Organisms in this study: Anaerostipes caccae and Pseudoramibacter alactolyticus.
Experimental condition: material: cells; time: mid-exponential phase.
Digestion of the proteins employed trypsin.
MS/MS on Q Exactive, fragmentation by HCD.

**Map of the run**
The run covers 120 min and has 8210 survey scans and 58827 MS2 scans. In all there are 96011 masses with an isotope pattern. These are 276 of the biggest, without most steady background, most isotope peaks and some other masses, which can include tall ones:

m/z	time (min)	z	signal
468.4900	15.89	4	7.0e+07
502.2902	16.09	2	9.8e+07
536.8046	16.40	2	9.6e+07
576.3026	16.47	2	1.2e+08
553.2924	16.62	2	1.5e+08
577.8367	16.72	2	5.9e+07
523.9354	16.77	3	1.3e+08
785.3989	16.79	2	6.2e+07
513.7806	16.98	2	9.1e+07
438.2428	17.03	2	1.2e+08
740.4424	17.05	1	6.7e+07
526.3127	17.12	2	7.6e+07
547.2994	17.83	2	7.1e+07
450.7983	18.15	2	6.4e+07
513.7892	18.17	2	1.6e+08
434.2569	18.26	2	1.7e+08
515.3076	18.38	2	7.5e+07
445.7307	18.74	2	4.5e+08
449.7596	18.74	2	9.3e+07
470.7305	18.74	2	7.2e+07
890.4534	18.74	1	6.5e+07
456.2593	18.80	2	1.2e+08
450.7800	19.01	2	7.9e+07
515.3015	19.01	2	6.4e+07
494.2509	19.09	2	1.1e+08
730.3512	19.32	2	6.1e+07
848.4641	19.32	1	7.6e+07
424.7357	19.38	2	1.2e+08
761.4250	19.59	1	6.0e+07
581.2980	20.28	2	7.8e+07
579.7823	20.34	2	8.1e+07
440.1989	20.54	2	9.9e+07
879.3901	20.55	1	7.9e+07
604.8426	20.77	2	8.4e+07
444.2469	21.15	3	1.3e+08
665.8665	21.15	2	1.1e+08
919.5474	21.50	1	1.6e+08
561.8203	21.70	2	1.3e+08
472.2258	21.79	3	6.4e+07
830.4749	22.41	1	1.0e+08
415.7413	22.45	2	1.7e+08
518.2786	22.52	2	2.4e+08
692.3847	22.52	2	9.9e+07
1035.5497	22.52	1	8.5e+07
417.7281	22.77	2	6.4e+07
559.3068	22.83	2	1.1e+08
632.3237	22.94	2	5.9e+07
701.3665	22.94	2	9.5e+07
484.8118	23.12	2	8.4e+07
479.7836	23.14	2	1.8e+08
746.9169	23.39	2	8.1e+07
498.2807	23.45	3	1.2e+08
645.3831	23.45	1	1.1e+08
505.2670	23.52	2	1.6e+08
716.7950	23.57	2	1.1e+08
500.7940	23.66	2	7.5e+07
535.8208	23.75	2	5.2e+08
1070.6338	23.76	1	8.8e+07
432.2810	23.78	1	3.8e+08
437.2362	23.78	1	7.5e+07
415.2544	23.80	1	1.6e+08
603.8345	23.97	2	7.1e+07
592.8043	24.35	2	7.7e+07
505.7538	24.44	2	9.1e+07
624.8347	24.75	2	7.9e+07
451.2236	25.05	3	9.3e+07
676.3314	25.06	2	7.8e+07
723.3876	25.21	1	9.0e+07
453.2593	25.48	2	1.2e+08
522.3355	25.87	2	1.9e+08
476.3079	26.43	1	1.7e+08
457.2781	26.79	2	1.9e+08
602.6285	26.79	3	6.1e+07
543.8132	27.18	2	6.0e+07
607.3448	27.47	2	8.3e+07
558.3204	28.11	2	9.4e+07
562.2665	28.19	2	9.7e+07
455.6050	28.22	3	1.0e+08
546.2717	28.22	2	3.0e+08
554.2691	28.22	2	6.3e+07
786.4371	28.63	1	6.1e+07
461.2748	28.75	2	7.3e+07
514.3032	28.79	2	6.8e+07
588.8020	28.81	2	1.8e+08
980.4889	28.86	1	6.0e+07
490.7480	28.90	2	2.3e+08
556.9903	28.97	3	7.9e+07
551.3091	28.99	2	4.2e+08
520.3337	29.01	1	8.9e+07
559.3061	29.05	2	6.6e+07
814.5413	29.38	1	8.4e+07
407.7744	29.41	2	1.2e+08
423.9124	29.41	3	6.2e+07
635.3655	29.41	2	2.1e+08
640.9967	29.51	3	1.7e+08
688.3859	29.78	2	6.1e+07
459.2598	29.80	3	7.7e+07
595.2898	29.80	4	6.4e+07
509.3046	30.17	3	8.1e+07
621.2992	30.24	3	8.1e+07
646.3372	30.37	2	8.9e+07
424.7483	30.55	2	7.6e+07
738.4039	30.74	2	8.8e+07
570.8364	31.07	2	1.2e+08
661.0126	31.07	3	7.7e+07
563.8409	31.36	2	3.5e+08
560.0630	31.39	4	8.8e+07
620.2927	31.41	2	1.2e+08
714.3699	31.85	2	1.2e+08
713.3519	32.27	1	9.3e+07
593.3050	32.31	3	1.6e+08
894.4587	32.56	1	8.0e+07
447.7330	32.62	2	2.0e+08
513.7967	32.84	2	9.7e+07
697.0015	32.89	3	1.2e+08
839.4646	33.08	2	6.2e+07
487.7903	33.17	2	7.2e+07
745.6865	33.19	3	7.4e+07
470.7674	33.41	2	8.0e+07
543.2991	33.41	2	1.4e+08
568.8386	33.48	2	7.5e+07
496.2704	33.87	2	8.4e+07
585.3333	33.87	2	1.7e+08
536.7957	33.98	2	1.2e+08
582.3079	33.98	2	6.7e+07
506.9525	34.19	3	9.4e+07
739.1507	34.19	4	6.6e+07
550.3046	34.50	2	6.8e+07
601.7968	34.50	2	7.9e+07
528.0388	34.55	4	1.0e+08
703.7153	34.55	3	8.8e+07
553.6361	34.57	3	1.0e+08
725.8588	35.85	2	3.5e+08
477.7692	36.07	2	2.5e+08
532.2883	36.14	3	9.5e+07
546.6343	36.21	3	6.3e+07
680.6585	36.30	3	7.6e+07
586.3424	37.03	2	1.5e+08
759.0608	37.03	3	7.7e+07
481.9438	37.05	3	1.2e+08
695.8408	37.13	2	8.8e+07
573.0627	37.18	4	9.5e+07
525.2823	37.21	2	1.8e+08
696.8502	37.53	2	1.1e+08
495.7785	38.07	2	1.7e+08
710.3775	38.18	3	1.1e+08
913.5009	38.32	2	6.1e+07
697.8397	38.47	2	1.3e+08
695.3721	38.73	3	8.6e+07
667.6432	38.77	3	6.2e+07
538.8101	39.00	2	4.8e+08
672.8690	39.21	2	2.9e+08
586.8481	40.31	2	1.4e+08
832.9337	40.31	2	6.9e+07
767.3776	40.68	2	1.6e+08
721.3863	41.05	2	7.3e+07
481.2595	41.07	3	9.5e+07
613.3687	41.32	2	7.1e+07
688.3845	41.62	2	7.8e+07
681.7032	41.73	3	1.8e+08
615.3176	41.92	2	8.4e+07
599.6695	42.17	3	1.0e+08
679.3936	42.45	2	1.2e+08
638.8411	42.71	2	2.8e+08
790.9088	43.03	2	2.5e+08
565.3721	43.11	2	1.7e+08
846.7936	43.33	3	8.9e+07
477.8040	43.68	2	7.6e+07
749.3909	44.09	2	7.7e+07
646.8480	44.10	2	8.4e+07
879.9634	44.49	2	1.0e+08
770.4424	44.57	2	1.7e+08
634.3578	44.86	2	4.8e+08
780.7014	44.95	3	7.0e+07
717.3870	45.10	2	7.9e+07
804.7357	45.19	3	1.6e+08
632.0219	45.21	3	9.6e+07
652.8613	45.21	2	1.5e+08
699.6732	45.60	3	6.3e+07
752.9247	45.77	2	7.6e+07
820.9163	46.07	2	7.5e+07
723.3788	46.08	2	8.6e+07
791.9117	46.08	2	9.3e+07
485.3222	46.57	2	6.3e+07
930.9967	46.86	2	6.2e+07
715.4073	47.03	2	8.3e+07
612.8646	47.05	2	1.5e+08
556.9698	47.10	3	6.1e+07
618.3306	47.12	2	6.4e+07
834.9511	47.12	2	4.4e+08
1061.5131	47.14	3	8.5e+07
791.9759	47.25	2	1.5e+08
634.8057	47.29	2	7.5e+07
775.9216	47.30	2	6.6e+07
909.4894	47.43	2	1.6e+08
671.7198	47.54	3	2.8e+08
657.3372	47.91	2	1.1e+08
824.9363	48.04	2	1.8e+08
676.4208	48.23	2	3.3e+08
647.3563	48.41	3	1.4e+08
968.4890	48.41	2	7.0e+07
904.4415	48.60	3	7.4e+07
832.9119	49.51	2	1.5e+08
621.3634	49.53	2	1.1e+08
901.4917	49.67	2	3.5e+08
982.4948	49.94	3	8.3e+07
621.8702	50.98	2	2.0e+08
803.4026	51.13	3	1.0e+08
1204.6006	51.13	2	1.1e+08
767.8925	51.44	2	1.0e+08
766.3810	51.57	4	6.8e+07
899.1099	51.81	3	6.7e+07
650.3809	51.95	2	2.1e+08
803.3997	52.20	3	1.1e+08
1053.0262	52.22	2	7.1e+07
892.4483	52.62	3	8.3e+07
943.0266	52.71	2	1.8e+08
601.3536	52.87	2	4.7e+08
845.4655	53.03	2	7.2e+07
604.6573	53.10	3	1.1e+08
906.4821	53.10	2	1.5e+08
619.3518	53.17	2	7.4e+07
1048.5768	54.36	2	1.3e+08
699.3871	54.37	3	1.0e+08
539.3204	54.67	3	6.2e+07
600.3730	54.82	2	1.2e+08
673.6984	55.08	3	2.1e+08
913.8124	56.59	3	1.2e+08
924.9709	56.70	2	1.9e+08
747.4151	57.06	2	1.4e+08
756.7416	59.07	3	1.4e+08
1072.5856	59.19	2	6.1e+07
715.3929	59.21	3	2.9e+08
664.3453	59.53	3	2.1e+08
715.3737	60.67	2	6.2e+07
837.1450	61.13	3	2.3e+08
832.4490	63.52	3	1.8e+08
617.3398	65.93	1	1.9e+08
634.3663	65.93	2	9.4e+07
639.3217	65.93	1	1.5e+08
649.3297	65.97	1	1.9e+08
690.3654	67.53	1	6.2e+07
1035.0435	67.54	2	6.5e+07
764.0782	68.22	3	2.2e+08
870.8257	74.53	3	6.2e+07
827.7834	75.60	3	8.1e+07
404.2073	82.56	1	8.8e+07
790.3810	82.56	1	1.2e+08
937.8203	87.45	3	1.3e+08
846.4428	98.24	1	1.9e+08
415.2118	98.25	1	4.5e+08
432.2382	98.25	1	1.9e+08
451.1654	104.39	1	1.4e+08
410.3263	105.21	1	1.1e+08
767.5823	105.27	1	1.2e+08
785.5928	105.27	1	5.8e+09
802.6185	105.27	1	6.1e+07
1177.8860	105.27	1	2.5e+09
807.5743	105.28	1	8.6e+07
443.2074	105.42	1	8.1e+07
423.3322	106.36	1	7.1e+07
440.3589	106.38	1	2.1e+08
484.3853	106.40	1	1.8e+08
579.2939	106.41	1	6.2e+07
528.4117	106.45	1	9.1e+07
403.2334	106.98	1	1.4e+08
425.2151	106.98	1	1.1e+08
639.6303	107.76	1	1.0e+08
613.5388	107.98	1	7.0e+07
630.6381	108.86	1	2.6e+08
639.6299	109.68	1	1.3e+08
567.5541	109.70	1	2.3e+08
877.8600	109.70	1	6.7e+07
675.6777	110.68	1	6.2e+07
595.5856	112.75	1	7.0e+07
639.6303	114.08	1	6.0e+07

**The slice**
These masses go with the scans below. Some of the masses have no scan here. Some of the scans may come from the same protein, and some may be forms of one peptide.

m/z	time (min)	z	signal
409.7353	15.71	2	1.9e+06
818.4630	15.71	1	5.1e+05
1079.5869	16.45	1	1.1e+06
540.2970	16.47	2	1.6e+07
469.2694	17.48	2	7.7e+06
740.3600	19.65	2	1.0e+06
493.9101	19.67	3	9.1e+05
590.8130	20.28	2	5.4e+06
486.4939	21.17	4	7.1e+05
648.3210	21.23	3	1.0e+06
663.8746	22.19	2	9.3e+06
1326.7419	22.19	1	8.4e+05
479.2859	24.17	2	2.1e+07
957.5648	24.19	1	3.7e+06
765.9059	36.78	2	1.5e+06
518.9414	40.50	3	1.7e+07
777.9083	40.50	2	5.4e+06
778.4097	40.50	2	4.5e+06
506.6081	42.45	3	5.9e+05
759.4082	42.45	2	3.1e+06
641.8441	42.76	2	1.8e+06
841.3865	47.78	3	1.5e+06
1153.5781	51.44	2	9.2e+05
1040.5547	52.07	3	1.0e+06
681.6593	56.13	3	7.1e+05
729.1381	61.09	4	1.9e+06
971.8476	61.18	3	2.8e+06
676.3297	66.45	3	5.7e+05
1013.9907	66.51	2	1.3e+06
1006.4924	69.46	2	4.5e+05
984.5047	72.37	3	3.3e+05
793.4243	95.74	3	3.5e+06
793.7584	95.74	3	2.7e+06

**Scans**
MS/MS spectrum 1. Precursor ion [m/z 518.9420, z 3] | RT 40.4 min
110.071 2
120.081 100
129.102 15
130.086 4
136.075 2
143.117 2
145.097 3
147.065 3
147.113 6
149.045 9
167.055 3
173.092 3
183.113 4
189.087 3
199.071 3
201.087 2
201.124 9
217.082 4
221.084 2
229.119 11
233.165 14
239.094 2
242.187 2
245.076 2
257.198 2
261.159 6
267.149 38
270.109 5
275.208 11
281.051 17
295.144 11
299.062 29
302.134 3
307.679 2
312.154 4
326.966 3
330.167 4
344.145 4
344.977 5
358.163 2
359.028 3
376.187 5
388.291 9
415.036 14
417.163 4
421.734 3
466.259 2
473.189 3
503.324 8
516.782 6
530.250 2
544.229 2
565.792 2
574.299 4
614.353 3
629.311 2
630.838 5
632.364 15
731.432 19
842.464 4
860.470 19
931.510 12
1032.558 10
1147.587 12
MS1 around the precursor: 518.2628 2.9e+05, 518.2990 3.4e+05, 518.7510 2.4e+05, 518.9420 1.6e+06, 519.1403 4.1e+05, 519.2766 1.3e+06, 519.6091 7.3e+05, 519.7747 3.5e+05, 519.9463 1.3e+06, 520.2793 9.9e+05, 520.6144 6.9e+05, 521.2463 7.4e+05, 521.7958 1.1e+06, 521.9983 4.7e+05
Proposed peptide: FFLDTAEVEDIKK (prob. 0.99)
From: Probable transaldolase (tal, B0MBN2, Anaerostipes caccae)
Interpreted peaks: 120.08 = imm(F); 129.10 = y1-H2O; 130.09 = y1-NH3; 145.10 = int. TA-CO; 147.11 = y1; 173.09 = int. TA; 189.09 = int. DT-CO; 199.07 = int. DT-H2O; 201.09 = int. AE; 201.12 = int. LD-CO; 217.08 = int. DT; 229.12 = int. LD; 233.17 = int. FL-CO; 242.19 = int. IK; 245.08 = int. ED; 257.20 = y2-H2O; 261.16 = int. FL; 267.15 = a2; 275.21 = y2; 295.14 = b2; 302.13 = int. TAE; 307.68 = y5-H2O(2+); 312.15 = int. LDT-H2O; 330.17 = int. LDT; 344.15 = int. VED; 358.16 = int. EVE; 376.19 = int. FLD; 388.29 = y3; 417.16 = int. DTAE; 421.73 = y7-H2O(2+); 466.26 = y8(2+); 473.19 = int. EVED; 503.32 = y4; 516.78 = y9(2+); 574.30 = y10(2+); 614.35 = y5-H2O; 630.84 = y11(2+); 632.36 = y5; 731.43 = y6; 842.46 = y7-H2O; 860.47 = y7; 931.51 = y8; 1032.56 = y9; 1147.59 = y10

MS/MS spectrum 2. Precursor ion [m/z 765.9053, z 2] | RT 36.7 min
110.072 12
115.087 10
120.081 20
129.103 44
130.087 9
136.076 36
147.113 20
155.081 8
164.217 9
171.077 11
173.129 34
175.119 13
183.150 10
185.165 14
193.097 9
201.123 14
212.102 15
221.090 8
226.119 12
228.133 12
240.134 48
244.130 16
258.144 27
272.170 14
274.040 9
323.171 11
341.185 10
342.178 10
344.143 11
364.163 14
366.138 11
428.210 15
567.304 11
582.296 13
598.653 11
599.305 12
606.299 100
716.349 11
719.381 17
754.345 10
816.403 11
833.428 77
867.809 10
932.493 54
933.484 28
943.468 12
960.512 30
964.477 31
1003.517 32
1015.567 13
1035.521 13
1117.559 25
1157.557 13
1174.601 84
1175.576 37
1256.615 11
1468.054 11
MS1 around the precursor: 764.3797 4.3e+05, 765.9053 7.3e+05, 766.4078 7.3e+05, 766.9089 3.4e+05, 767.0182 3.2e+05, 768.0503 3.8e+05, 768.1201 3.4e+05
Proposed peptide: GSLVGNAVNLPGYGGR (prob. 0.99)
From: Glycosyltransferase, group 2 family protein (ANACAC_01271, B0MCI0, Anaerostipes caccae)
Interpreted peaks: 136.08 = imm(Y); 155.08 = int. PG; 173.13 = int. SL-CO; 175.12 = y1; 193.10 = int. GY-CO; 201.12 = int. SL; 221.09 = int. GY; 228.13 = int. NL; 240.13 = b3-H2O; 258.14 = b3; 342.18 = int. VGNA; 582.30 = b7-NH3; 599.31 = b7; 606.30 = y6; 719.38 = y7; 816.40 = y8-NH3; 833.43 = y8; 932.49 = y9; 1003.52 = y10; 1117.56 = y11; 1157.56 = y12-NH3; 1174.60 = y12; 1256.62 = y13-NH3

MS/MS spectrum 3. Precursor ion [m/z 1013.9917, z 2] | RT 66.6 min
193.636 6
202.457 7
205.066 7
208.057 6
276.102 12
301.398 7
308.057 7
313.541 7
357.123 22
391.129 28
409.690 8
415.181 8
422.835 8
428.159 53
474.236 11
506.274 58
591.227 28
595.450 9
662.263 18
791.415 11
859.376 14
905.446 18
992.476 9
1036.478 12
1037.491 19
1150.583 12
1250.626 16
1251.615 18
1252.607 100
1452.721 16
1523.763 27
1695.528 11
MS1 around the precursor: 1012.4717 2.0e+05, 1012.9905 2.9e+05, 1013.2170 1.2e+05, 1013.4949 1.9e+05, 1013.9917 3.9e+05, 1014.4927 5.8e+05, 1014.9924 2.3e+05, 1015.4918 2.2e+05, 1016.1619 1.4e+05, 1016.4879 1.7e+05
Proposed peptide: M[Oxidation]GADIATVPYNVIEQMMK (prob. 0.90)
From: Probable transaldolase (tal, B0MBN2, Anaerostipes caccae)
Interpreted peaks: 205.07 = b2; 276.10 = b3; 391.13 = b4; 474.24 = int. VPYN; 1252.61 = y10; 1452.72 = y12; 1523.76 = y13

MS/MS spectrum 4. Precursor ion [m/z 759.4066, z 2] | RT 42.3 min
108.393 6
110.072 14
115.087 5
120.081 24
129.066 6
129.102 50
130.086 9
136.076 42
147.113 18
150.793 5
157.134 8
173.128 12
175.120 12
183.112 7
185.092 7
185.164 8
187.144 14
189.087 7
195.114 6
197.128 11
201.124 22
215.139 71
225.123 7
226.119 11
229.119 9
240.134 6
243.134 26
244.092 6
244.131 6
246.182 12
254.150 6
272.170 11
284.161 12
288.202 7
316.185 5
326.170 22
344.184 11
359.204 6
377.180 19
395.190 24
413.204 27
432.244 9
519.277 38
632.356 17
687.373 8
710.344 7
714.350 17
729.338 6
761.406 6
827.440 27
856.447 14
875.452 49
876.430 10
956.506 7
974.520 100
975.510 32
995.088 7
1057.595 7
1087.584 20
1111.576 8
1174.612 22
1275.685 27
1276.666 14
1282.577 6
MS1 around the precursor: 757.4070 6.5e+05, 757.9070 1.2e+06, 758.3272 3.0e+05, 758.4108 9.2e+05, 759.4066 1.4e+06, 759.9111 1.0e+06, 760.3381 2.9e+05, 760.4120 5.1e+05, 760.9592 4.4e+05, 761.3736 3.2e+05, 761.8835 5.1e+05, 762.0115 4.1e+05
Proposed peptide: EITSIVDGAISGEVK (prob. 0.99)
From: Probable transaldolase (tal, B0MBN2, Anaerostipes caccae)
Interpreted peaks: 129.07 = int. GA; 129.10 = y1-H2O; 130.09 = y1-NH3; 147.11 = y1; 173.13 = int. SI-CO; 183.11 = int. SI-H2O; 189.09 = int. TS; 201.12 = int. SI; 215.14 = a2; 225.12 = b2-H2O; 229.12 = int. EV; 243.13 = b2; 244.09 = int. DGA; 246.18 = y2; 316.19 = a3; 326.17 = b3-H2O; 344.18 = b3; 413.20 = b4-H2O; 432.24 = y4; 519.28 = y5; 632.36 = y6; 875.45 = y9; 956.51 = y10-H2O; 974.52 = y10; 1087.58 = y11; 1174.61 = y12; 1275.69 = y13

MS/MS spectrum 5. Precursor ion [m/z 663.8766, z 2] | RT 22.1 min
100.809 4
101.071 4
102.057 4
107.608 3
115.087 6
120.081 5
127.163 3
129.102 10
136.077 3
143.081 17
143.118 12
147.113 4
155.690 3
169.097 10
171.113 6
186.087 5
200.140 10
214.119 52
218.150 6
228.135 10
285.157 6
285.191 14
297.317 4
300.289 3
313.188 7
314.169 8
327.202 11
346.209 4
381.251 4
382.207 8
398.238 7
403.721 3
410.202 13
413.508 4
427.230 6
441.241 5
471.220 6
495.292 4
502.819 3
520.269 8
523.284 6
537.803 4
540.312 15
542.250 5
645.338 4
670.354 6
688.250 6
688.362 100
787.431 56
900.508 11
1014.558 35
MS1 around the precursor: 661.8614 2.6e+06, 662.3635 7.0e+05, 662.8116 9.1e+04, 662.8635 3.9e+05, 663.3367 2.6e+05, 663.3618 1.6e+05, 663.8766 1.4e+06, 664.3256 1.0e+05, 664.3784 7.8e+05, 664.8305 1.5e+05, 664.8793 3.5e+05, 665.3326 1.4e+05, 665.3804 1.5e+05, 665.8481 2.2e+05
Proposed peptide: AAAVNIVPASSGAAK (prob. 0.99)
From: Glyceraldehyde-3-phosphate dehydrogenase (gap, E6MEK7, Pseudoramibacter alactolyticus)
Interpreted peaks: 115.09 = a2; 129.10 = y1-H2O; 143.08 = b2; 143.12 = int. AV-CO; 147.11 = y1; 169.10 = int. PA; 171.11 = int. AV; 200.14 = y2-H2O; 214.12 = b3; 218.15 = y2; 228.14 = int. NI; 285.16 = int. AVN; 285.19 = a4; 313.19 = b4; 327.20 = int. VNI; 346.21 = y4; 381.25 = int. IVPA; 398.24 = int. AVNI; 410.20 = b5-NH3; 427.23 = b5; 471.22 = int. PASSGA; 520.27 = y6; 523.28 = b6-NH3; 540.31 = b6; 670.35 = y8-H2O; 688.36 = y8; 787.43 = y9; 900.51 = y10; 1014.56 = y11

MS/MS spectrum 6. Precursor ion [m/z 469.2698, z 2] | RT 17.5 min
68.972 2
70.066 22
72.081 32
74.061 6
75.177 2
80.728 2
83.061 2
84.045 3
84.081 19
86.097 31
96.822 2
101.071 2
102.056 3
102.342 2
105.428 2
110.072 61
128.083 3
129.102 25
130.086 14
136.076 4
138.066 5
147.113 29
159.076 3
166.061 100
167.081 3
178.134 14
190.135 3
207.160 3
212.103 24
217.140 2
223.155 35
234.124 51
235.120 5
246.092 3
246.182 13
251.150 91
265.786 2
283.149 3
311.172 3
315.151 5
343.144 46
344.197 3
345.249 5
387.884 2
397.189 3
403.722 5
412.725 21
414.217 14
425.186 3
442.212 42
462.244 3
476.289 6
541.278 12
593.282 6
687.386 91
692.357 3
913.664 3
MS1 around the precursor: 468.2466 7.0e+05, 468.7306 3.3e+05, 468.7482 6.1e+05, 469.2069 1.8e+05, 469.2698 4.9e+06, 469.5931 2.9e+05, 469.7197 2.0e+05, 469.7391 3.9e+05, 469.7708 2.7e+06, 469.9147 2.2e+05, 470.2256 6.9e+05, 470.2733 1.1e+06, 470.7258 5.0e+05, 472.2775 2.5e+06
Proposed peptide: IHPNMVVK (prob. 0.99)
From: Probable transaldolase (tal, B0MBN2, Anaerostipes caccae)
Interpreted peaks: 70.07 = imm(P); 72.08 = imm(V); 84.08 = imm(K-NH3); 86.10 = imm(L/I); 110.07 = imm(H); 129.10 = y1-H2O; 130.09 = y1-NH3; 147.11 = y1; 212.10 = int. PN; 223.16 = a2; 235.12 = int. HP; 246.09 = int. NM; 246.18 = y2; 251.15 = b2; 343.14 = int. PNM; 344.20 = y6(2+); 345.25 = y3; 412.73 = y7(2+); 442.21 = int. PNMV; 462.24 = b4; 476.29 = y4; 541.28 = int. PNMVV; 593.28 = b5; 687.39 = y6; 692.36 = b6

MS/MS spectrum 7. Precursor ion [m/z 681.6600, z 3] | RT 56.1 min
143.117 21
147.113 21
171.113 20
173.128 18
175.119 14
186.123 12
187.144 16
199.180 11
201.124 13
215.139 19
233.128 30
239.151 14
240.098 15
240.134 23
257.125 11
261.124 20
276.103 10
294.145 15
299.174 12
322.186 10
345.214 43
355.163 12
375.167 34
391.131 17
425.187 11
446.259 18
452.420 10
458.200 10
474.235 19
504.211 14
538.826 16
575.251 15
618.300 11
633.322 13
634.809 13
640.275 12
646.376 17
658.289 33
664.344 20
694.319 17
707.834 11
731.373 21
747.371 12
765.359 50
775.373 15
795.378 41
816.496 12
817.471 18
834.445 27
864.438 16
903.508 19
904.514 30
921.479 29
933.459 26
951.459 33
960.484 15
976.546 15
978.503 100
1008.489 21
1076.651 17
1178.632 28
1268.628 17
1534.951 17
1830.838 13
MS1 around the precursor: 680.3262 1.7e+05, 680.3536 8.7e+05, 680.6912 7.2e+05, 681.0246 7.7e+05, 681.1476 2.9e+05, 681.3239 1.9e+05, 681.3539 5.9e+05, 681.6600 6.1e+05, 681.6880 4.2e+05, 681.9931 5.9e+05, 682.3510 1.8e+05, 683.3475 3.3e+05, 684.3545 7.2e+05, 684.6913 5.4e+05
Proposed peptide: M[Oxidation]GADIATVPYNVIEQMM[Oxidation]K (prob. 0.85); else M[Oxidation]GADIATVPYNVIEQM[Oxidation]MK (prob. 0.15)
The site of the modification is ambiguous.
From: Probable transaldolase (tal, B0MBN2, Anaerostipes caccae)
Interpreted peaks for the leading candidate: 147.11 = y1; 276.10 = b3; 294.15 = y2; 391.13 = b4; 425.19 = y3; 504.21 = b5; 575.25 = b6; 634.81 = y10(2+); 658.29 = b7-H2O; 747.37 = a8; 775.37 = b8; 795.38 = y6; 1008.49 = y8
Probably co-isolated: GIQQAFEQYASGLSLTPTK, 3+, precursor 680.36. Ions: 171.11 = b2; 299.17 = b3; 345.21 = y3; 446.26 = y4; 646.38 = y6

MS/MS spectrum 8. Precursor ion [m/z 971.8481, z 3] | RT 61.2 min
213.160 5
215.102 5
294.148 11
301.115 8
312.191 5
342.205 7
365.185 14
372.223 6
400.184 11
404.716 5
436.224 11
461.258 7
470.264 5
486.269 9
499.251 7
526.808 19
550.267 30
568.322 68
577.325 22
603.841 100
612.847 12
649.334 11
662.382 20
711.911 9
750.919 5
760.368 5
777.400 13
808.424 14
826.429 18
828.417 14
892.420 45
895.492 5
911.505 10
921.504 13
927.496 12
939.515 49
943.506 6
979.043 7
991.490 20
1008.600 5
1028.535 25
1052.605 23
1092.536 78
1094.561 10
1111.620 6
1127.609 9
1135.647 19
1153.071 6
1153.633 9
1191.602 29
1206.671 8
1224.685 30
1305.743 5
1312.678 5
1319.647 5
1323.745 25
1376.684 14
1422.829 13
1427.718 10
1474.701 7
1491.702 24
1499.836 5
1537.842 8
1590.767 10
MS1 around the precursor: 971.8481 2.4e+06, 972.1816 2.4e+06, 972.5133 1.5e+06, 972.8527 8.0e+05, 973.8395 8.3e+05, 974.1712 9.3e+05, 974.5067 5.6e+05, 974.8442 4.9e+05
Proposed peptide: IPTPAGSTTILTAVVDGQVTVDQVNAAM[Oxidation]K (prob. 0.95); else PITPAGSTTILTAVVDGQVTVDQVNAAM[Oxidation]K (prob. 0.05)
These differ by one swap of neighbours.
From: Glyceraldehyde-3-phosphate dehydrogenase (gap, E6MEK7, Pseudoramibacter alactolyticus)
Interpreted peaks for the leading candidate: 215.10 = int. VD; 294.15 = y2; 301.12 = int. DGQ; 312.19 = b3; 365.19 = y3; 372.22 = y4-CH4SO; 400.18 = int. VDGQ; 436.22 = y4; 486.27 = y5-CH4SO; 550.27 = y5; 649.33 = y6; 760.37 = y7-NH3; 777.40 = y7; 808.42 = b9-H2O; 826.43 = b9; 828.42 = y8-CH4SO; 892.42 = y8; 921.50 = b10-H2O; 939.52 = b10; 991.49 = y9; 1028.54 = y10-CH4SO; 1052.61 = b11; 1092.54 = y10; 1127.61 = y11-CH4SO; 1135.65 = b12-H2O; 1153.63 = b12; 1191.60 = y11; 1206.67 = b13-H2O; 1224.69 = b13; 1305.74 = b14-H2O; 1312.68 = y13-CH4SO; 1319.65 = y12; 1323.75 = b14; 1376.68 = y13; 1422.83 = b15; 1427.72 = y14-CH4SO; 1474.70 = y14-NH3; 1491.70 = y14; 1537.84 = b16; 1590.77 = y15

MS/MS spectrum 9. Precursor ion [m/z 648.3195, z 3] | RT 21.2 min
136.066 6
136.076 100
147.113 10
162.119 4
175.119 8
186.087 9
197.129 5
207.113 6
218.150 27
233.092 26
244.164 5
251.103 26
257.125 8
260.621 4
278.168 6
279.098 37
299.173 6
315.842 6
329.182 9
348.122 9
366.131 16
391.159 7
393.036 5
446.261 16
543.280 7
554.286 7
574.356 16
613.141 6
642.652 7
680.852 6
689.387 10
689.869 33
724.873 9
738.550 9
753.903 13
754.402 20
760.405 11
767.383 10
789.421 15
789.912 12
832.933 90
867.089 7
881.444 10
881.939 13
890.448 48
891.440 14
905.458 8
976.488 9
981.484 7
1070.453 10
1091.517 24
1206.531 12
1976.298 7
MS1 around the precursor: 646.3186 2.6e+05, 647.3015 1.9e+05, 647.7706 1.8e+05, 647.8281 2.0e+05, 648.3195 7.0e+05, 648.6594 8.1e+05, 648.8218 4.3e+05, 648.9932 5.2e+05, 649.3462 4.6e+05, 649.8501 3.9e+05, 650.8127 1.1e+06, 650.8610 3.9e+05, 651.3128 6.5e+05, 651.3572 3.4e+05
Proposed peptide: YDSAQGRYELADKVEAK (prob. 0.90)
From: Glyceraldehyde-3-phosphate dehydrogenase (gap, E6MEK7, Pseudoramibacter alactolyticus)
Interpreted peaks: 136.08 = imm(Y); 147.11 = y1; 186.09 = int. QG; 218.15 = y2; 251.10 = a2; 257.13 = int. AQG; 279.10 = b2; 329.18 = y3-H2O; 348.12 = b3-H2O; 366.13 = b3; 446.26 = y4; 574.36 = y5; 642.65 = prec-NH3(3+); 689.39 = y6; 689.87 = y12(2+); 753.90 = y13(2+); 754.40 = y13(2+) isotope; 789.42 = y14(2+); 832.93 = y15(2+); 881.44 = y16-H2O(2+); 881.94 = y16-NH3(2+); 890.45 = y16(2+); 1070.45 = b9

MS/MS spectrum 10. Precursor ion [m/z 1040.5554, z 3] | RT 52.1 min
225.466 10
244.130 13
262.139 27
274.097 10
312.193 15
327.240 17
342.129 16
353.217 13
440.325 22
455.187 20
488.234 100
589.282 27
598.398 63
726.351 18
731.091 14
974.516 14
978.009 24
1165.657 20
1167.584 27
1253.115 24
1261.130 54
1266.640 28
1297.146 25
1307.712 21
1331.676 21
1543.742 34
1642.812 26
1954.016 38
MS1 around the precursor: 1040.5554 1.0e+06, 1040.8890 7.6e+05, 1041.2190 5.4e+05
Proposed peptide: KVVISAPAGNDLPTIVYNVNHDVLTPEDK at M+1 (prob. 0.90)
From: Glyceraldehyde-3-phosphate dehydrogenase (gap, E6MEK7, Pseudoramibacter alactolyticus)
Interpreted peaks: 244.13 = y2-H2O; 262.14 = y2; 312.19 = int. LPT; 327.24 = b3; 342.13 = int. PED; 440.33 = b4; 455.19 = int. PAGND; 488.23 = y4; 589.28 = y5; 598.40 = b6; 1165.66 = b12; 1167.58 = y10; 1261.13 = y23(2+); 1266.64 = y11; 1307.71 = b25-NH3(2+); 1331.68 = y25-NH3(2+); 1543.74 = y13; 1642.81 = y14; 1954.02 = y17

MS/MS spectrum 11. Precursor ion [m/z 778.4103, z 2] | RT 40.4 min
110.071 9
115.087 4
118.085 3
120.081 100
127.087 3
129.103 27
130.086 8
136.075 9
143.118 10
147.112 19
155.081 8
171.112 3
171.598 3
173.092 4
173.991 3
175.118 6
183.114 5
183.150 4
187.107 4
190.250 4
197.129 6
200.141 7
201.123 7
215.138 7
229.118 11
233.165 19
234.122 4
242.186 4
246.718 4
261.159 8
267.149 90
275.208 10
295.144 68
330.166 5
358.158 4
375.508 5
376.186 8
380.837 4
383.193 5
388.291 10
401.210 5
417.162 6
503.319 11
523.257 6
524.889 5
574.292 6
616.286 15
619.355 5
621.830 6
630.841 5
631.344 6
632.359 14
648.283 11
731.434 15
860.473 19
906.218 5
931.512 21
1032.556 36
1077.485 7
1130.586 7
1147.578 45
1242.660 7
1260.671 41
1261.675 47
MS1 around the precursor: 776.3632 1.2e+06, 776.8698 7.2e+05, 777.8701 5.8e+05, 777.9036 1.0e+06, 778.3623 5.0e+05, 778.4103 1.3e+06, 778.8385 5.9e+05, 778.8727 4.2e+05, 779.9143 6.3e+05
Proposed peptide: FFLDTAEVEDIKK at M+1 (prob. 0.99)
From: Probable transaldolase (tal, B0MBN2, Anaerostipes caccae)
Interpreted peaks: 120.08 = imm(F); 129.10 = y1-H2O; 130.09 = y1-NH3; 147.11 = y1; 155.08 = int. TA-H2O; 173.09 = int. TA; 201.12 = int. LD-CO; 229.12 = int. LD; 233.17 = int. FL-CO; 242.19 = int. IK; 261.16 = int. FL; 267.15 = a2; 275.21 = y2; 295.14 = b2; 330.17 = int. LDT; 358.16 = int. EVE; 376.19 = int. FLD; 388.29 = y3; 417.16 = int. DTAE; 503.32 = y4; 523.26 = b4; 574.29 = y10(2+); 621.83 = y11-H2O(2+); 630.84 = y11(2+); 631.34 = y11(2+) isotope; 632.36 = y5; 731.43 = y6; 860.47 = y7; 931.51 = y8; 1032.56 = y9; 1147.58 = y10; 1242.66 = y11-H2O; 1260.67 = y11; 1261.68 = y11 isotope

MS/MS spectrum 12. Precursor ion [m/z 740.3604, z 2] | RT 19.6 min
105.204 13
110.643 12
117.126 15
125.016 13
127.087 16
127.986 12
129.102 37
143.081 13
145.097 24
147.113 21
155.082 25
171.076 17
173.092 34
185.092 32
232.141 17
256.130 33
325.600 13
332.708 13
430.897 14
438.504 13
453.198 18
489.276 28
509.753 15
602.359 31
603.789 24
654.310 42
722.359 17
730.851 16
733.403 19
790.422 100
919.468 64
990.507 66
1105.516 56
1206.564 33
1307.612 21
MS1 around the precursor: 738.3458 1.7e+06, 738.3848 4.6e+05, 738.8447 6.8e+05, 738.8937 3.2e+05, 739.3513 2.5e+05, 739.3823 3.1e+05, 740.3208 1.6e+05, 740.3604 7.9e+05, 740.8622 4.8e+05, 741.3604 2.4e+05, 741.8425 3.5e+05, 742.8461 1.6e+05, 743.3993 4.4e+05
Proposed peptide: ATTTDAEGMIKEGR (prob. 0.99)
From: Probable transaldolase (tal, B0MBN2, Anaerostipes caccae)
Interpreted peaks: 145.10 = a2; 155.08 = b2-H2O; 173.09 = b2; 232.14 = y2; 256.13 = b3-H2O; 489.28 = y4; 602.36 = y5; 603.79 = y11(2+); 654.31 = y12(2+); 733.40 = y6; 790.42 = y7; 919.47 = y8; 990.51 = y9; 1105.52 = y10; 1206.56 = y11; 1307.61 = y12

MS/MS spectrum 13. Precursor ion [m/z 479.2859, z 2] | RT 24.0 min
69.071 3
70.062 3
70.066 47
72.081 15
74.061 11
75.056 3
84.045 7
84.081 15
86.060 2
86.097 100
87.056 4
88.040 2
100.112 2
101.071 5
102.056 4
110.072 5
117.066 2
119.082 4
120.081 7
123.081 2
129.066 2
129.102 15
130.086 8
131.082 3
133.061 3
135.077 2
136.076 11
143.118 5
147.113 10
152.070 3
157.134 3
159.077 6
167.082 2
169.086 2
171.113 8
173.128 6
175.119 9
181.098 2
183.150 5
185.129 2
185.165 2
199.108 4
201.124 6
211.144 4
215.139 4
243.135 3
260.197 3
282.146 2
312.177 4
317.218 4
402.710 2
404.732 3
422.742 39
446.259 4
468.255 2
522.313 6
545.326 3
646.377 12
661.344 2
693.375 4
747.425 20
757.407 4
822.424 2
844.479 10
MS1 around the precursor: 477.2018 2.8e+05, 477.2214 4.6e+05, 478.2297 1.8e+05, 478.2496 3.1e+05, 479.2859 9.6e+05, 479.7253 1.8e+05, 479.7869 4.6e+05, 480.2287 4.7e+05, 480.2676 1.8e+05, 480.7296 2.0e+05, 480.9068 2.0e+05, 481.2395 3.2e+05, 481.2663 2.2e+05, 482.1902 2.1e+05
Proposed peptide: IPTTVEGLK (prob. 0.99)
From: Probable transaldolase (tal, B0MBN2, Anaerostipes caccae)
Interpreted peaks: 70.07 = imm(P); 72.08 = imm(V); 74.06 = imm(T); 84.05 = imm(E-H2O); 84.08 = imm(K-NH3); 86.10 = imm(L/I); 102.06 = imm(E); 129.10 = y1-H2O; 130.09 = y1-NH3; 143.12 = int. GL-CO; 147.11 = y1; 171.11 = int. GL; 173.13 = int. TV-CO; 181.10 = int. PT-H2O; 183.15 = a2; 199.11 = int. PT; 201.12 = int. TV; 211.14 = b2; 260.20 = y2; 317.22 = y3; 422.74 = y8(2+); 446.26 = y4; 545.33 = y5; 646.38 = y6; 747.43 = y7; 844.48 = y8

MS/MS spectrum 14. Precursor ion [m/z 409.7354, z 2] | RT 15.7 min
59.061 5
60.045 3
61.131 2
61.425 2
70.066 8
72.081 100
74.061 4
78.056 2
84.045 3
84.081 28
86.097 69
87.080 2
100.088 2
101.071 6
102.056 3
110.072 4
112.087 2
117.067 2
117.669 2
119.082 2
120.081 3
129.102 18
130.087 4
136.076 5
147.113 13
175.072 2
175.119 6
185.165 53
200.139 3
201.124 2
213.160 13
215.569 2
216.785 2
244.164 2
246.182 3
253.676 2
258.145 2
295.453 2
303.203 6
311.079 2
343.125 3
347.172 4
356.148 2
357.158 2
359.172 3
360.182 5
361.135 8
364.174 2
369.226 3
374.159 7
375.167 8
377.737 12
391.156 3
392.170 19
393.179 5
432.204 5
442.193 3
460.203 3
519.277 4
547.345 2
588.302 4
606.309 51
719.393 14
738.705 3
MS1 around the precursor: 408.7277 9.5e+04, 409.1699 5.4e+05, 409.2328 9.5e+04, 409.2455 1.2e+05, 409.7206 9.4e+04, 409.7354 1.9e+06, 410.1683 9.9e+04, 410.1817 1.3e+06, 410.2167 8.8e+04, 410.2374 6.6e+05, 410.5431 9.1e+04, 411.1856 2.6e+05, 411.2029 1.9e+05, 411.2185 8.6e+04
Proposed peptide: VLSSEGVK (prob. 0.99)
From: Probable transaldolase (tal, B0MBN2, Anaerostipes caccae)
Interpreted peaks: 60.05 = imm(S); 72.08 = imm(V); 84.05 = imm(E-H2O); 84.08 = imm(K-NH3); 86.10 = imm(L/I); 102.06 = imm(E); 129.10 = y1-H2O; 130.09 = y1-NH3; 147.11 = y1; 175.07 = int. SS; 185.17 = a2; 201.12 = int. LS; 213.16 = b2; 246.18 = y2; 303.20 = y3; 361.14 = int. SSEG; 519.28 = y5; 588.30 = y6-H2O; 606.31 = y6; 719.39 = y7

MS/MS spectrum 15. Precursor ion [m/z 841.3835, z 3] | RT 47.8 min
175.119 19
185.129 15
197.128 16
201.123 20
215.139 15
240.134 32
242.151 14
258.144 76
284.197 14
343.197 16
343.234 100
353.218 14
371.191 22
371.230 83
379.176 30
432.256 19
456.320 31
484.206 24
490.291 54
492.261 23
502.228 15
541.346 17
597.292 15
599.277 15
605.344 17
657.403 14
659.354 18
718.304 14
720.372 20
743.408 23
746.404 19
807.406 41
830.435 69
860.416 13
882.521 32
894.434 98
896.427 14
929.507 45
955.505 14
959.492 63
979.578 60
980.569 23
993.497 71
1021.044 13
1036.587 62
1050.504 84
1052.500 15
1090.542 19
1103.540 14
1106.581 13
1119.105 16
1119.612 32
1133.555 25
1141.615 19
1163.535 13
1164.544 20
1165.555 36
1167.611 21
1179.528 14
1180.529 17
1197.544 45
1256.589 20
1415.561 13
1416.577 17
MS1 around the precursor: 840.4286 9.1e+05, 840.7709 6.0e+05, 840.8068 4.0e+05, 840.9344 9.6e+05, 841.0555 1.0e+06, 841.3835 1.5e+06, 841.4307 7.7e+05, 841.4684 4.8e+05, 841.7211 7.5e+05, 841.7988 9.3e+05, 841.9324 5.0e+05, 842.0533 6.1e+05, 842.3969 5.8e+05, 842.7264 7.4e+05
Proposed peptide: AAETESFGYNTDEIVSSDIIGM[Oxidation]R at M+1 (prob. 0.60); else AAETESFGYN[Deamidated]TDEIVSSDIIGM[Oxidation]R (prob. 0.30)
The 1 Da shift has two readings: isotope or deamidation.
From: Glyceraldehyde-3-phosphate dehydrogenase (gap, E6MEK7, Pseudoramibacter alactolyticus)
Interpreted peaks for the leading candidate: 175.12 = y1; 284.20 = int. IIG; 379.18 = y3; 484.21 = b5-H2O; 492.26 = y4; 541.35 = y5-CH4SO; 605.34 = y5; 718.30 = b7-H2O; 720.37 = y6; 743.41 = y7-CH4SO; 807.41 = y7; 830.44 = y8-CH4SO; 894.43 = y8; 929.51 = y9-CH4SO; 993.50 = y9; 1106.58 = y10; 1415.56 = b13

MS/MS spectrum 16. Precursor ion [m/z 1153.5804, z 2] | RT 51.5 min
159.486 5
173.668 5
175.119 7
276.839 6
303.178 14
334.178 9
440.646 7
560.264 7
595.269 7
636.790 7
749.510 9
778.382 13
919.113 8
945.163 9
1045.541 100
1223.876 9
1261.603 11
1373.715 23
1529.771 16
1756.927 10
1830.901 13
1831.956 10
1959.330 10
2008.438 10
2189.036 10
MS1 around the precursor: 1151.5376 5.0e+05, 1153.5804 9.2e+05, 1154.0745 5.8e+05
Proposed peptide: GYIAAGEDGVTNIPGIFVGGDQR (prob. 0.90)
From: Thioredoxin reductase (trxB, B0MGZ8, Anaerostipes caccae)
Interpreted peaks: 175.12 = y1; 303.18 = y2; 334.18 = b3; 778.38 = y7; 1045.54 = y10; 1261.60 = b13; 1373.72 = y13; 1830.90 = y18

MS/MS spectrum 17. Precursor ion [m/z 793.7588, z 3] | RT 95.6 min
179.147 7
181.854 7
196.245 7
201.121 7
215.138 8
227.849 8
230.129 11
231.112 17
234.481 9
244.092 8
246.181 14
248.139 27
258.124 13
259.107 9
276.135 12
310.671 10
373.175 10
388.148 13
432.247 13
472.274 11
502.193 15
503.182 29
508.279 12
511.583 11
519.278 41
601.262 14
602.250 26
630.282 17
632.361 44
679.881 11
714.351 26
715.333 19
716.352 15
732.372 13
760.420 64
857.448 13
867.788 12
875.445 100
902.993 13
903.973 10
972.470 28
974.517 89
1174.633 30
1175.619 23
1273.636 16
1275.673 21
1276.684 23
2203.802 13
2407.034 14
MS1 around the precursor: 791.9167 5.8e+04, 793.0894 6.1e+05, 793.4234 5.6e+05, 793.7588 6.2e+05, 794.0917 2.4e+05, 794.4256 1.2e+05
Proposed peptide: QFEDVIKEITSIVDGAISGEVK at M+2 (prob. 0.90)
From: Probable transaldolase (tal, B0MBN2, Anaerostipes caccae)
Interpreted peaks: 215.14 = int. IT; 244.09 = int. DGA; 246.18 = y2; 248.14 = a2; 258.12 = b2-H2O; 259.11 = b2-NH3; 276.14 = b2; 388.15 = b3-NH3; 432.25 = y4; 472.27 = int. KEIT; 502.19 = b4-H2O; 503.18 = b4-NH3; 519.28 = y5; 601.26 = b5-H2O; 602.25 = b5-NH3; 632.36 = y6; 714.35 = b6-H2O; 715.33 = b6-NH3; 760.42 = y8; 875.45 = y9; 972.47 = b8-NH3; 974.52 = y10; 1174.63 = y12; 1273.64 = b11-NH3; 1275.67 = y13; 1276.68 = y13 isotope

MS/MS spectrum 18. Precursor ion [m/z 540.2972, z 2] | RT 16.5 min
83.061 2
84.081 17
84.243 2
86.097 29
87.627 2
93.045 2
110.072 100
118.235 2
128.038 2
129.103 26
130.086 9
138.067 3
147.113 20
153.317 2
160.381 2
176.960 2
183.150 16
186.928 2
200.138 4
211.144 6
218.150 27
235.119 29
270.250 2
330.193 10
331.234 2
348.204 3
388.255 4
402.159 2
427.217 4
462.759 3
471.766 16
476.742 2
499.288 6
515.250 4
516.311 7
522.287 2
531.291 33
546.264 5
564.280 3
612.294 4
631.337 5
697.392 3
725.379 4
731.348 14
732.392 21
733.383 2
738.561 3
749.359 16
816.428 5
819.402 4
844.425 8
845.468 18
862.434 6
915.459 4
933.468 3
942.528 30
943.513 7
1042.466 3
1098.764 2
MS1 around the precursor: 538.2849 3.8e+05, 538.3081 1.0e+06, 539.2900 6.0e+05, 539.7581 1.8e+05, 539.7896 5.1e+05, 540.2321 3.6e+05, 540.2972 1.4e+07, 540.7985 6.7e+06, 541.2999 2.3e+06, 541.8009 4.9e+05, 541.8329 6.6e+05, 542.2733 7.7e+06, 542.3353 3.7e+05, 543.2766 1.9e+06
Proposed peptide: HPLTDQGIAK (prob. 0.99)
From: Probable transaldolase (tal, B0MBN2, Anaerostipes caccae)
Interpreted peaks: 84.08 = imm(K-NH3); 86.10 = imm(L/I); 110.07 = imm(H); 129.10 = y1-H2O; 130.09 = y1-NH3; 147.11 = y1; 183.15 = int. PL-CO; 200.14 = y2-H2O; 211.14 = int. PL; 218.15 = y2; 235.12 = b2; 330.19 = b3-H2O; 331.23 = y3; 348.20 = b3; 388.26 = y4; 402.16 = int. TDQG; 427.22 = int. PLTD; 462.76 = y9-H2O(2+); 471.77 = y9(2+); 499.29 = y5-NH3; 516.31 = y5; 531.29 = prec-H2O(2+); 546.26 = b5-H2O; 564.28 = b5; 631.34 = y6; 731.35 = b7-H2O; 732.39 = y7; 749.36 = b7; 844.43 = b8-H2O; 845.47 = y8; 862.43 = b8; 915.46 = b9-H2O; 933.47 = b9; 942.53 = y9

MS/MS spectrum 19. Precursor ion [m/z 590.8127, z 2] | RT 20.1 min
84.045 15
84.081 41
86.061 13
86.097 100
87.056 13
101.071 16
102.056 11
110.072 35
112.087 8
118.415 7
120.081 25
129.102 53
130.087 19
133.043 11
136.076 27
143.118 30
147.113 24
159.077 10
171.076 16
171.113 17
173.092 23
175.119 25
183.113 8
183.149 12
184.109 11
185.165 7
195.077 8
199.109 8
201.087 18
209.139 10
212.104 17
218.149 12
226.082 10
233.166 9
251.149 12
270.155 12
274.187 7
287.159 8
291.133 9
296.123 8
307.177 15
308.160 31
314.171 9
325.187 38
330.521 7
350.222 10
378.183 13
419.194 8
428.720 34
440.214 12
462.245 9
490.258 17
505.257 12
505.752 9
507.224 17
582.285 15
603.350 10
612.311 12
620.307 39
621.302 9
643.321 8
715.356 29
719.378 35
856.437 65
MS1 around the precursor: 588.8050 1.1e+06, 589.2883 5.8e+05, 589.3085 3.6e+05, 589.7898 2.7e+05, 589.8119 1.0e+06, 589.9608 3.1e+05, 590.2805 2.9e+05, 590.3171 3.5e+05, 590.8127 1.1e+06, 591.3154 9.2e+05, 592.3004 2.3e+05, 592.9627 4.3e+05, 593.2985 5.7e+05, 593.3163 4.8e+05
Proposed peptide: NPIHVIEC[Carbamidomethyl]AK (prob. 0.99)
From: Probable transaldolase (tal, B0MBN2, Anaerostipes caccae)
Interpreted peaks: 84.05 = imm(E-H2O); 84.08 = imm(K-NH3); 86.10 = imm(L/I); 87.06 = a1; 102.06 = imm(E); 110.07 = imm(H); 129.10 = y1-H2O; 130.09 = y1-NH3; 133.04 = imm(C(cam)); 147.11 = y1; 184.11 = a2; 195.08 = b2-NH3; 212.10 = b2; 218.15 = y2; 251.15 = int. IH; 307.18 = b3-H2O; 308.16 = b3-NH3; 325.19 = b3; 350.22 = int. IHV; 378.18 = y3; 428.72 = y7(2+); 462.25 = b4; 507.22 = y4; 620.31 = y5; 719.38 = y6; 856.44 = y7

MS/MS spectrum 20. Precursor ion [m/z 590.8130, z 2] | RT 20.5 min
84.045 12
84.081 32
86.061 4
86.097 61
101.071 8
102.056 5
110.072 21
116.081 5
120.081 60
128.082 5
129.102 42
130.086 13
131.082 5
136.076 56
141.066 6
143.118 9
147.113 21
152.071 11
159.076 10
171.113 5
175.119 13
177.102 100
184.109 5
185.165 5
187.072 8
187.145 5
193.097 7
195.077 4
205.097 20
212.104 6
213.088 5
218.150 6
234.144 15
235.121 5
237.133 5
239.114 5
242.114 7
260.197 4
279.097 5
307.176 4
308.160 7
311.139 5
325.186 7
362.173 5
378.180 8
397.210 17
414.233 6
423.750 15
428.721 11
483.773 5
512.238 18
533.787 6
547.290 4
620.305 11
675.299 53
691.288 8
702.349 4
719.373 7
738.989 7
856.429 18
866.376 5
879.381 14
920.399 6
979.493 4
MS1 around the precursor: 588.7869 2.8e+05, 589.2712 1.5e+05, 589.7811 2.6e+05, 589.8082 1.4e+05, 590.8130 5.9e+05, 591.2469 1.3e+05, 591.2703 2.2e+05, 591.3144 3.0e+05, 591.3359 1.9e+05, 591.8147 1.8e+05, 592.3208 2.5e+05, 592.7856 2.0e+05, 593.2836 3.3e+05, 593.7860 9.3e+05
The same precursor as scan 19 and at about the same time. The peaks in common include that scan's b3, y1, y2, y3, y5, y6, y7 and y7(2+).
Proposed peptide: NPIHVIEC[Carbamidomethyl]AK (prob. 0.99)
From: Probable transaldolase (tal, B0MBN2, Anaerostipes caccae)
Interpreted peaks: 84.05 = imm(E-H2O); 84.08 = imm(K-NH3); 86.10 = imm(L/I); 102.06 = imm(E); 110.07 = imm(H); 129.10 = y1-H2O; 130.09 = y1-NH3; 147.11 = y1; 184.11 = a2; 195.08 = b2-NH3; 212.10 = b2; 218.15 = y2; 307.18 = b3-H2O; 308.16 = b3-NH3; 325.19 = b3; 378.18 = y3; 428.72 = y7(2+); 533.79 = y9(2+); 620.31 = y5; 702.35 = y6-NH3; 719.37 = y6; 856.43 = y7

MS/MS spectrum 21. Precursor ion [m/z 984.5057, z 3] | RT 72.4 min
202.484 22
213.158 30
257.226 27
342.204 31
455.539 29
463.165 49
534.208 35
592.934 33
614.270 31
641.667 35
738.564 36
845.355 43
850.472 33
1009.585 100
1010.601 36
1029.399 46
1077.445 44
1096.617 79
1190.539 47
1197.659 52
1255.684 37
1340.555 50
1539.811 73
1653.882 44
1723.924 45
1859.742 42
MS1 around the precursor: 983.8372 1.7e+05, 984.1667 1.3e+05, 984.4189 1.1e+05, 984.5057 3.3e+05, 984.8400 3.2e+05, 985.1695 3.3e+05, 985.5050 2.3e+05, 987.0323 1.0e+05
Proposed peptide: QM[Oxidation]FGAEGYEVVAINDLTSPSMLAHLLK at M+1 (prob. 0.60); else none of these (prob. 0.40)
From: Glyceraldehyde-3-phosphate dehydrogenase (gap, E6MEK7, Pseudoramibacter alactolyticus), if the peptide is right
Interpreted peaks: 463.17 = b4-NH3; 534.21 = b5-NH3; 1009.59 = y9; 1029.40 = b9; 1096.62 = y10; 1197.66 = y11; 1539.81 = y14; 1723.92 = y16

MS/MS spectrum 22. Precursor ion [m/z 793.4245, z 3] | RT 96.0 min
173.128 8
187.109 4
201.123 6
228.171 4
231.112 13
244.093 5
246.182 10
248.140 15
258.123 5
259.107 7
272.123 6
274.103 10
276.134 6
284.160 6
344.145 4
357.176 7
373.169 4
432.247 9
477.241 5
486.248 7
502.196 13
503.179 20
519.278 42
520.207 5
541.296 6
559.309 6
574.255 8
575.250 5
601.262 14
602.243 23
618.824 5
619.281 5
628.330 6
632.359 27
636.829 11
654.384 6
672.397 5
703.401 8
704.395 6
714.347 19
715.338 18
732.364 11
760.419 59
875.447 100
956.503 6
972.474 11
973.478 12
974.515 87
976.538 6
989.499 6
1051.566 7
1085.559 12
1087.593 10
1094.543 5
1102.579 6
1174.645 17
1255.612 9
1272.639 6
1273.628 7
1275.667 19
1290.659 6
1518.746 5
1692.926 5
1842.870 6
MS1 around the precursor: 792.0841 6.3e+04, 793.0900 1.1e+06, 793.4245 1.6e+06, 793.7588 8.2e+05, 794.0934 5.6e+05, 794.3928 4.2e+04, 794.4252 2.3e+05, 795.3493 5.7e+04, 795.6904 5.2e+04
Proposed peptide: QFEDVIKEITSIVDGAISGEVK at M+1 (prob. 0.99)
From: Probable transaldolase (tal, B0MBN2, Anaerostipes caccae)
Interpreted peaks: 173.13 = int. SI-CO; 201.12 = int. SI; 228.17 = y2-H2O; 244.09 = int. DGA; 246.18 = y2; 248.14 = a2; 258.12 = b2-H2O; 259.11 = b2-NH3; 272.12 = int. VDG; 274.10 = int. SGE; 276.13 = b2; 344.15 = int. EDV; 357.18 = int. DGAI; 373.17 = int. SGEV; 432.25 = y4; 486.25 = b8-H2O(2+); 502.20 = b4-H2O; 503.18 = b4-NH3; 519.28 = y5; 520.21 = b4; 601.26 = b5-H2O; 602.24 = b5-NH3; 619.28 = b5; 632.36 = y6; 636.83 = b11-H2O(2+); 703.40 = y7; 714.35 = b6-H2O; 715.34 = b6-NH3; 732.36 = b6; 760.42 = y8; 875.45 = y9; 956.50 = y10-H2O; 972.47 = b8-NH3; 973.48 = b8-NH3 isotope; 974.52 = y10; 989.50 = b8; 1051.57 = y20(2+); 1085.56 = b9-NH3; 1087.59 = y11; 1102.58 = b9; 1174.65 = y12; 1272.64 = b11-H2O; 1273.63 = b11-NH3; 1275.67 = y13; 1290.66 = b11

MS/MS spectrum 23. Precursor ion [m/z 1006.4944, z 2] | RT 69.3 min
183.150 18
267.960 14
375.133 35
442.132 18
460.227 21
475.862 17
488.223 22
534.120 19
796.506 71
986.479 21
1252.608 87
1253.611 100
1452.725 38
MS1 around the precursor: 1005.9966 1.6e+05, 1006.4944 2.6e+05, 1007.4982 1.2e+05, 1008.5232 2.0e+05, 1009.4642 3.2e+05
Proposed peptide: MGADIATVPYNVIEQMMK at M+1 (prob. 0.60); else none of these (prob. 0.40)
From: Probable transaldolase (tal, B0MBN2, Anaerostipes caccae), if the peptide is right
Interpreted peaks: 375.13 = b4; 488.22 = b5; 1252.61 = y10; 1253.61 = y10 isotope; 1452.73 = y12

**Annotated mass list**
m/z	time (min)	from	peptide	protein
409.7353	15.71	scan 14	VLSSEGVK	tal
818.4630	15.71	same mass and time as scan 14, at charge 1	VLSSEGVK	tal
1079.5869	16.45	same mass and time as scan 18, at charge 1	HPLTDQGIAK	tal
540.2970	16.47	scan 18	HPLTDQGIAK	tal
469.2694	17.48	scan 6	IHPNMVVK	tal
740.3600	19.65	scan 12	ATTTDAEGMIKEGR	tal
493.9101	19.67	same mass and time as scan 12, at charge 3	ATTTDAEGMIKEGR	tal
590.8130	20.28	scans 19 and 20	NPIHVIEC[Carbamidomethyl]AK	tal
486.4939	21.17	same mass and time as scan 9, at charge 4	YDSAQGRYELADKVEAK	gap
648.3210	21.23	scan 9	YDSAQGRYELADKVEAK	gap
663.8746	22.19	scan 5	AAAVNIVPASSGAAK	gap
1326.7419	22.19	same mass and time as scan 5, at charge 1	AAAVNIVPASSGAAK	gap
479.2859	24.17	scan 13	IPTTVEGLK	tal
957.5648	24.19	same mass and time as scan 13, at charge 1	IPTTVEGLK	tal
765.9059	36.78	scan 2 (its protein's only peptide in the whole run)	GSLVGNAVNLPGYGGR	Glycosyltransferase, group 2 family protein (B0MCI0) (rests on one peptide)
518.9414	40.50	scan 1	FFLDTAEVEDIKK	tal
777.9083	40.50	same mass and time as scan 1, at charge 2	FFLDTAEVEDIKK	tal
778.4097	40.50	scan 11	FFLDTAEVEDIKK at M+1	tal
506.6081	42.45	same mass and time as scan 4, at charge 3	EITSIVDGAISGEVK	tal
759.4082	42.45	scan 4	EITSIVDGAISGEVK	tal
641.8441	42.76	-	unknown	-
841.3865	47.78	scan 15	AAETESFGYNTDEIVSSDIIGM[Oxidation]R at M+1 (uncertain)	gap
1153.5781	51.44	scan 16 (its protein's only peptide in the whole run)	GYIAAGEDGVTNIPGIFVGGDQR	trxB (rests on one peptide)
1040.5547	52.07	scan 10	KVVISAPAGNDLPTIVYNVNHDVLTPEDK at M+1	gap
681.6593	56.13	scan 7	M[Oxidation]GADIATVPYNVIEQMM[Oxidation]K (site uncertain)	tal
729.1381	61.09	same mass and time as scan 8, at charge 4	IPTPAGSTTILTAVVDGQVTVDQVNAAM[Oxidation]K	gap
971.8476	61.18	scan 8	IPTPAGSTTILTAVVDGQVTVDQVNAAM[Oxidation]K	gap
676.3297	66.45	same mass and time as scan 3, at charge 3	M[Oxidation]GADIATVPYNVIEQMMK	tal
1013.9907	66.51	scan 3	M[Oxidation]GADIATVPYNVIEQMMK	tal
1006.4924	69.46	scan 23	MGADIATVPYNVIEQMMK at M+1 (uncertain)	tal, if the peptide is right
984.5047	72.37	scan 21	QM[Oxidation]FGAEGYEVVAINDLTSPSMLAHLLK at M+1 (uncertain)	gap, if the peptide is right
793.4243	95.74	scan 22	QFEDVIKEITSIVDGAISGEVK at M+1	tal
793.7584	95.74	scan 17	QFEDVIKEITSIVDGAISGEVK at M+2	tal

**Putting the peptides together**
- Scans 1, 3, 4, 6, 7, 11, 12, 13, 14, 17, 18, 19, 20 and 22: 10 peptides of Probable transaldolase (tal, B0MBN2, Anaerostipes caccae). These scans cover residues 3-15, 38-73, 78-94, 98-105 and 169-206 of its 217 residues. Scan 23 may belong here too.
- Scans 5, 8, 9, 10 and 15: 5 peptides of Glyceraldehyde-3-phosphate dehydrogenase (gap, E6MEK7, Pseudoramibacter alactolyticus). These scans cover residues 47-63, 118-146, 203-217 and 237-288 of its 337 residues. Scan 21 may belong here too.